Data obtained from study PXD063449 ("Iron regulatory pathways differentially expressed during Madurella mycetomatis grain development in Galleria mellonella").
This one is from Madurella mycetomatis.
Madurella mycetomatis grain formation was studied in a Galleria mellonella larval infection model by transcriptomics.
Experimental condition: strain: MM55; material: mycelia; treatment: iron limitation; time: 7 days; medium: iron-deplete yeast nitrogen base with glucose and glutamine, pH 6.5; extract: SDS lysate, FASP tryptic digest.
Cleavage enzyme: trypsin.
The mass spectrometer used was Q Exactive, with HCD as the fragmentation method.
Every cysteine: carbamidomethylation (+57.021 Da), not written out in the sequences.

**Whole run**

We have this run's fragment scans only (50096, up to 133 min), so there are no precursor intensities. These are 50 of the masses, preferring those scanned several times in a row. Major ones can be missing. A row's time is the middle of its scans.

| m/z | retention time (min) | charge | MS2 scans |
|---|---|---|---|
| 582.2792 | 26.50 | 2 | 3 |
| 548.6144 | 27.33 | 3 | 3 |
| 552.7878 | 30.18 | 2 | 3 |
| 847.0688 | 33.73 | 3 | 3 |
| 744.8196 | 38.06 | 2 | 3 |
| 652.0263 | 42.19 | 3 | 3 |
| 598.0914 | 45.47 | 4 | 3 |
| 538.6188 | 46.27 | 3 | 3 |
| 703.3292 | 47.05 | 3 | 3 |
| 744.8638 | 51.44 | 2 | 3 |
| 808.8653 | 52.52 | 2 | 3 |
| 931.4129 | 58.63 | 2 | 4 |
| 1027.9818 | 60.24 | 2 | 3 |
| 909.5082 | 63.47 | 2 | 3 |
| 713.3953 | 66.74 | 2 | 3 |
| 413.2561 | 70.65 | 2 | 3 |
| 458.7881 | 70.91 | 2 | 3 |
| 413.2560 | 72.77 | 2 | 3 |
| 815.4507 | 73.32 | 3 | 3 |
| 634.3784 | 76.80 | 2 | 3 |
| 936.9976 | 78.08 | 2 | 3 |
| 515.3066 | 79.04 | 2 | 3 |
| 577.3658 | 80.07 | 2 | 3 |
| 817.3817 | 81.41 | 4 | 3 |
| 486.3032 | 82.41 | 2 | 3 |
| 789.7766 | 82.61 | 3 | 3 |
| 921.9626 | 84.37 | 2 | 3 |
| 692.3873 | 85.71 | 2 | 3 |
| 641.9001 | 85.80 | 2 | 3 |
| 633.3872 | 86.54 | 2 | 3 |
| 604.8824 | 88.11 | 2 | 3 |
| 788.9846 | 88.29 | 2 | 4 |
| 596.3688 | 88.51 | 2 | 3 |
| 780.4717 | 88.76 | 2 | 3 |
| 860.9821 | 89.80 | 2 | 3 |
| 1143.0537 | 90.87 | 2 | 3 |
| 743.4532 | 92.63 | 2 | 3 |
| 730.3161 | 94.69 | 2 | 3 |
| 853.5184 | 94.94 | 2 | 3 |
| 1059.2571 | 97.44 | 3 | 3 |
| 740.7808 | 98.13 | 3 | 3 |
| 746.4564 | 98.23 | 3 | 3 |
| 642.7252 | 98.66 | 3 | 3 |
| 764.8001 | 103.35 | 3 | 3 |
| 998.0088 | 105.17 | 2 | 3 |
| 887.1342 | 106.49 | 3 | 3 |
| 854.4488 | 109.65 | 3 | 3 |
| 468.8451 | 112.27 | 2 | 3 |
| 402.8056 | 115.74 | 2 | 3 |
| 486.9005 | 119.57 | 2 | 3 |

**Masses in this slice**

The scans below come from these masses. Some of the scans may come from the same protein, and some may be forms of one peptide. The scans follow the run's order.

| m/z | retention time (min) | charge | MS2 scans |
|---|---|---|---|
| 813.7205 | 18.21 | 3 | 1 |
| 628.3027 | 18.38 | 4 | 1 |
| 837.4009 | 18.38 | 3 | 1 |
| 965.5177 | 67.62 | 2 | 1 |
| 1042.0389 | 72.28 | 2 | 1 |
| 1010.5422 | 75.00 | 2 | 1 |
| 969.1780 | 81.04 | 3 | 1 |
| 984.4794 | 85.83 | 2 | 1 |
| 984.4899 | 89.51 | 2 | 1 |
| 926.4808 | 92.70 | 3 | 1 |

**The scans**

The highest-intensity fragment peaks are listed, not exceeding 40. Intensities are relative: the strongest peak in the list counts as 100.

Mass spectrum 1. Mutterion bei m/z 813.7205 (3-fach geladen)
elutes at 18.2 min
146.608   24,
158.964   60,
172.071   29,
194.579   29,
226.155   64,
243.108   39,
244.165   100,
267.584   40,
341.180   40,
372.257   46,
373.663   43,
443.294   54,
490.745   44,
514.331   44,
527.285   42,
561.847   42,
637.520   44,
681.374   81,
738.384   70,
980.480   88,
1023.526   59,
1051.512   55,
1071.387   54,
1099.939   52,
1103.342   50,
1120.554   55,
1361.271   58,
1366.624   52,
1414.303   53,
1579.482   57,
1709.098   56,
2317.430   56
Identified fragments: 172.071 [internal-GGG] | 226.155 [y2-H2O] | 243.108 [internal-GNA] | 244.165 [y2] | 372.257 [y3] | 443.294 [y4] | 490.745 [b11²⁺] | 514.331 [y5] | 738.384 [b7] | 980.480 [b11] | 1023.526 [a12] | 1051.512 [b12]
Possible peptides:
1. AERPVQGAGGGASGNADGDEEAAKPK [0.90]

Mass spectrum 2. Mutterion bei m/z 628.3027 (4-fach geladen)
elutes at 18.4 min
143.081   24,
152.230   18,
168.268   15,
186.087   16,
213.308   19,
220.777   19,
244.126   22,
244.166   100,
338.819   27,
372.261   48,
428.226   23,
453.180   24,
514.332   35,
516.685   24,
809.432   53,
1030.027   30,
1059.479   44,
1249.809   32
Compared with scan 1, the neutral mass is about 71.04 Da heavier. Shared peaks include scan 1's y2, y3 and y5. Moved by the same mass: scan 1's b7 to 809.432 (b8 here).
Identified fragments: 143.081 [b2] | 186.087 [internal-QG] | 244.126 [a3] | 244.166 [y2] | 372.261 [y3] | 428.226 [b4] | 514.332 [y5] | 809.432 [b8] | 1059.479 [y10]
Possible peptides:
1. AAERPVQGAGGGASGNADGDEEAAKPK [0.90]

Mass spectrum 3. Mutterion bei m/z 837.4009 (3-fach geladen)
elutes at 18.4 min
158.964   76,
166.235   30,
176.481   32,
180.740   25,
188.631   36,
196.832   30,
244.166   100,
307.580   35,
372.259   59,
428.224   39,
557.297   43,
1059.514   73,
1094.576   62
The same neutral mass as scan 2, in a different charge state and at about the same time. The peaks in common include scan 2's b4, y2 and y3.
Identified fragments: 244.166 [y2] | 372.259 [y3] | 428.224 [b4] | 1059.514 [y10]
Possible peptides:
1. AAERPVQGAGGGASGNADGDEEAAKPK [0.60]

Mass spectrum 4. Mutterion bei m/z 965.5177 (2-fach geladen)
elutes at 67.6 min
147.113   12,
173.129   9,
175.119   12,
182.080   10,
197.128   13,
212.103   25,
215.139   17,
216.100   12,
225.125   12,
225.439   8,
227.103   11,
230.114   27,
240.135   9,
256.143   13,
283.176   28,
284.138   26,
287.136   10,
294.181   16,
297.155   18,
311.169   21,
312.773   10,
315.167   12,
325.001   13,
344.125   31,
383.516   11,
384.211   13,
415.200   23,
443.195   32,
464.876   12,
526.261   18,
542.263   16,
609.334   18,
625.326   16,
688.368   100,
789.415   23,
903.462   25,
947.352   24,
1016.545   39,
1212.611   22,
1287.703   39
Identified fragments: 147.113 [y1] | 197.128 [internal-TI-H2O] | 212.103 [b3-H2O] | 215.139 [internal-TI] | 216.100 [internal-NT] | 230.114 [b3] | 311.169 [b4-H2O] | 315.167 [internal-GTVG] | 344.125 [internal-PMD] | 443.195 [internal-PMDV] | 526.261 [b7-H2O] | 542.263 [internal-PMDVV] | 625.326 [b8-H2O] | 688.368 [y6] | 789.415 [y7] | 903.462 [y8] | 1016.545 [y9] | 1287.703 [y12]
Possible peptides:
1. AGTVGGTVGTILNTPMDVVK [0.90]

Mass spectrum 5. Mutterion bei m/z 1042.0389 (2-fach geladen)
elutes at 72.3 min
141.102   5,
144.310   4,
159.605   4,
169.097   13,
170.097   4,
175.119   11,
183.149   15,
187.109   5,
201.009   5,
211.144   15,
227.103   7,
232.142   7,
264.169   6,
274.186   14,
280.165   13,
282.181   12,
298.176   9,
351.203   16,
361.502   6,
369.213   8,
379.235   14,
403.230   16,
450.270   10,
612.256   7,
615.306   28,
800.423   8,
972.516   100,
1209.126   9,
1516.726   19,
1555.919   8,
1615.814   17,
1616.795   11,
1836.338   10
Identified fragments: 141.102 [a2] | 169.097 [b2] | 175.119 [y1] | 183.149 [internal-PI-CO] | 187.109 [internal-SV] | 211.144 [internal-PI] | 264.169 [b3-H2O] | 274.186 [y2] | 280.165 [internal-PIS-H2O] | 282.181 [b3] | 298.176 [internal-PIS] | 351.203 [b4-H2O] | 369.213 [b4] | 403.230 [y3] | 450.270 [b5-H2O] | 615.306 [y5] | 972.516 [y8] | 1516.726 [y13]
Possible peptides:
1. APISVVSVENDPLFPDEVR [0.99]

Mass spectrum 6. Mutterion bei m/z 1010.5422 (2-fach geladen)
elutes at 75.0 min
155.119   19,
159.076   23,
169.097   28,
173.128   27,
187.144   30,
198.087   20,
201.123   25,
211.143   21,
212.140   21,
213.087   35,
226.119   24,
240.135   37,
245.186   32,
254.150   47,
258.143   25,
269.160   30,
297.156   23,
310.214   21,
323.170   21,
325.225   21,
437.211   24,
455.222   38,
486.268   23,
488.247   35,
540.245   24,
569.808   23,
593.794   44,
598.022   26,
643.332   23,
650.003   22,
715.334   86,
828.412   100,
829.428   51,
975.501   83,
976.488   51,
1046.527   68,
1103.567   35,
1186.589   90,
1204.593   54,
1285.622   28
Identified fragments: 159.076 [internal-GT] | 169.097 [b2-NH3] | 173.128 [internal-TV-CO] | 201.123 [internal-TV] | 240.135 [internal-GTV-H2O] | 245.186 [y2] | 258.143 [internal-GTV] | 297.156 [b3-NH3] | 486.268 [b5] | 593.794 [b12-H2O²⁺] | 643.332 [b13-H2O²⁺] | 715.334 [b7] | 828.412 [b8] | 829.428 [b18-NH3²⁺] | 975.501 [b9] | 1046.527 [b10] | 1103.567 [b11] | 1186.589 [b12-H2O] | 1204.593 [b12]
Possible peptides:
1. KGQTANDIFAGTVGGTVGTIL [0.90]

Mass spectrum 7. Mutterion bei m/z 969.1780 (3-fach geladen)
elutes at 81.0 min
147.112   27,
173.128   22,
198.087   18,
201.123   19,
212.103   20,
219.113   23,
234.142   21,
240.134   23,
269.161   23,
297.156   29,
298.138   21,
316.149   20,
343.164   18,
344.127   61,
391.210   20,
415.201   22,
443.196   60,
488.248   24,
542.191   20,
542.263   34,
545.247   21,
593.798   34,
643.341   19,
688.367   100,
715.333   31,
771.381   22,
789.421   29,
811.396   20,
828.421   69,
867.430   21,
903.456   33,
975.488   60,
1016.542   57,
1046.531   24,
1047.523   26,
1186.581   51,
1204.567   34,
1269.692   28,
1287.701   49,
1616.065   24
Identified fragments: 147.112 [y1] | 173.128 [y3²⁺] | 201.123 [internal-TV] | 219.113 [internal-FA] | 297.156 [b3-NH3] | 343.164 [internal-NDI] | 344.127 [internal-PMD] | 443.196 [internal-PMDV] | 488.248 [b9²⁺] | 542.263 [internal-PMDVV] | 593.798 [b12-H2O²⁺] | 688.367 [y6] | 715.333 [b7] | 789.421 [y7] | 811.396 [b8-NH3] | 828.421 [b8] | 903.456 [y8] | 975.488 [b9] | 1016.542 [y9] | 1046.531 [b10] | 1186.581 [b12-H2O] | 1269.692 [y12-H2O] | 1287.701 [y12]
Possible peptides:
1. KGQTANDIFAGTVGGTVGTILNTPMDVVK via the M+1 peak [0.90]

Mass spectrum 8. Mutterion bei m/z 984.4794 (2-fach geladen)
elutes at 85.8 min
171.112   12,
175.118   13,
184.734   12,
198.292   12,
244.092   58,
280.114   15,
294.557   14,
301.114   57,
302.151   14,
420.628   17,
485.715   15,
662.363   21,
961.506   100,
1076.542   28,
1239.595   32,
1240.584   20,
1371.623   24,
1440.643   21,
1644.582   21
Identified fragments: 171.112 [internal-GI] | 175.118 [y1] | 244.092 [b2] | 301.114 [b3] | 662.363 [y5] | 961.506 [y8] | 1076.542 [y9] | 1239.595 [y10]
Possible peptides:
1. NEGILAMYN(+0.98)GLESTLWR [0.70]

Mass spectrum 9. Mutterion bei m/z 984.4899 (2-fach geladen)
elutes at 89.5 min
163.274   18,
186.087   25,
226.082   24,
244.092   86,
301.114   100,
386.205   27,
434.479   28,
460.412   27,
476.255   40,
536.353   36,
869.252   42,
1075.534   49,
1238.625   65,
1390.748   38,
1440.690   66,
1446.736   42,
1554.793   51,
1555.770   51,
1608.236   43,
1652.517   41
Identified fragments: 226.082 [b2-H2O] | 244.092 [b2] | 301.114 [b3] | 1075.534 [y9] | 1238.625 [y10] | 1440.690 [y12]
Possible peptides:
1. NEGILAMYNGLESTLWR via the M+1 peak [0.90]

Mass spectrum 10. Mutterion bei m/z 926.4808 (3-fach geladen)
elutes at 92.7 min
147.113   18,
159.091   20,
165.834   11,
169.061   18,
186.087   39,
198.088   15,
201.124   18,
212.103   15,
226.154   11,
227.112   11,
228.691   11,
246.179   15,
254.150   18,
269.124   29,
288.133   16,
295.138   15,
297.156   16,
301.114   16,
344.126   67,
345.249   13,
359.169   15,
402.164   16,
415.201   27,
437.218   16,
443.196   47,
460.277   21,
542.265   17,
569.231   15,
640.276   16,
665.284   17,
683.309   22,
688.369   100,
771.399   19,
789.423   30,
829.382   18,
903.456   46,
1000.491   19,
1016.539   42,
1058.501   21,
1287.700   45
Identified fragments: 147.113 [y1] | 169.061 [b2-NH3] | 186.087 [b2] | 201.124 [internal-TV] | 246.179 [y2] | 269.124 [b3-H2O] | 301.114 [internal-AND] | 344.126 [internal-PMD] | 345.249 [y3] | 402.164 [internal-TAND] | 443.196 [internal-PMDV] | 460.277 [y4] | 542.265 [internal-PMDVV] | 569.231 [b6-H2O] | 683.309 [b7-NH3] | 688.369 [y6] | 771.399 [y7-H2O] | 789.423 [y7] | 829.382 [b8-H2O] | 903.456 [y8] | 1016.539 [y9] | 1058.501 [b11-H2O] | 1287.700 [y12]
Possible peptides:
1. GQTANDIFAGTVGGTVGTILNTPMDVVK via the M+1 peak [0.90]

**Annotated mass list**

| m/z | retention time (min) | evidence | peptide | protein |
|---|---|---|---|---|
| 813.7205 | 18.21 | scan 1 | AERPVQGAGGGASGNADGDEEAAKPK | Protein AIM2 (A0A175VZ61) |
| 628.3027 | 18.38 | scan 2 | AAERPVQGAGGGASGNADGDEEAAKPK | Protein AIM2 (A0A175VZ61) |
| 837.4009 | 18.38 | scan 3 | AAERPVQGAGGGASGNADGDEEAAKPK (uncertain) | Protein AIM2 (A0A175VZ61), if the peptide is right |
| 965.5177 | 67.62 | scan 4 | AGTVGGTVGTILNTPMDVVK | Putative mitochondrial 2-oxodicarboxylate carrier (A0A175VXQ0) |
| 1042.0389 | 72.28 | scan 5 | APISVVSVENDPLFPDEVR | Protein AIM2 (A0A175VZ61) |
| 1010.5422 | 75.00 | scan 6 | KGQTANDIFAGTVGGTVGTIL | Putative mitochondrial 2-oxodicarboxylate carrier (A0A175VXQ0) |
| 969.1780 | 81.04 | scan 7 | KGQTANDIFAGTVGGTVGTILNTPMDVVK via the M+1 peak | Putative mitochondrial 2-oxodicarboxylate carrier (A0A175VXQ0) |
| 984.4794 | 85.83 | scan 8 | NEGILAMYN(+0.98)GLESTLWR (uncertain) | Putative mitochondrial 2-oxodicarboxylate carrier (A0A175VXQ0), if the peptide is right |
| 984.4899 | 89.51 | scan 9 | NEGILAMYNGLESTLWR via the M+1 peak | Putative mitochondrial 2-oxodicarboxylate carrier (A0A175VXQ0) |
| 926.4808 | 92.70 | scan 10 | GQTANDIFAGTVGGTVGTILNTPMDVVK via the M+1 peak | Putative mitochondrial 2-oxodicarboxylate carrier (A0A175VXQ0) |

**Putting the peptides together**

- Scans 1, 2 and 5: 3 peptides of Protein AIM2 (MMYC01_208082, A0A175VZ61). These scans cover residues 202-228 and 255-273 of its 328 residues. Scan 3 may belong here too.
- Scans 4, 6, 7, 9 and 10: 5 peptides of Putative mitochondrial 2-oxodicarboxylate carrier (MMYC01_207535, A0A175VXQ0). These scans cover residues 160-176 and 202-230 of its 302 residues. Scan 8 may belong here too.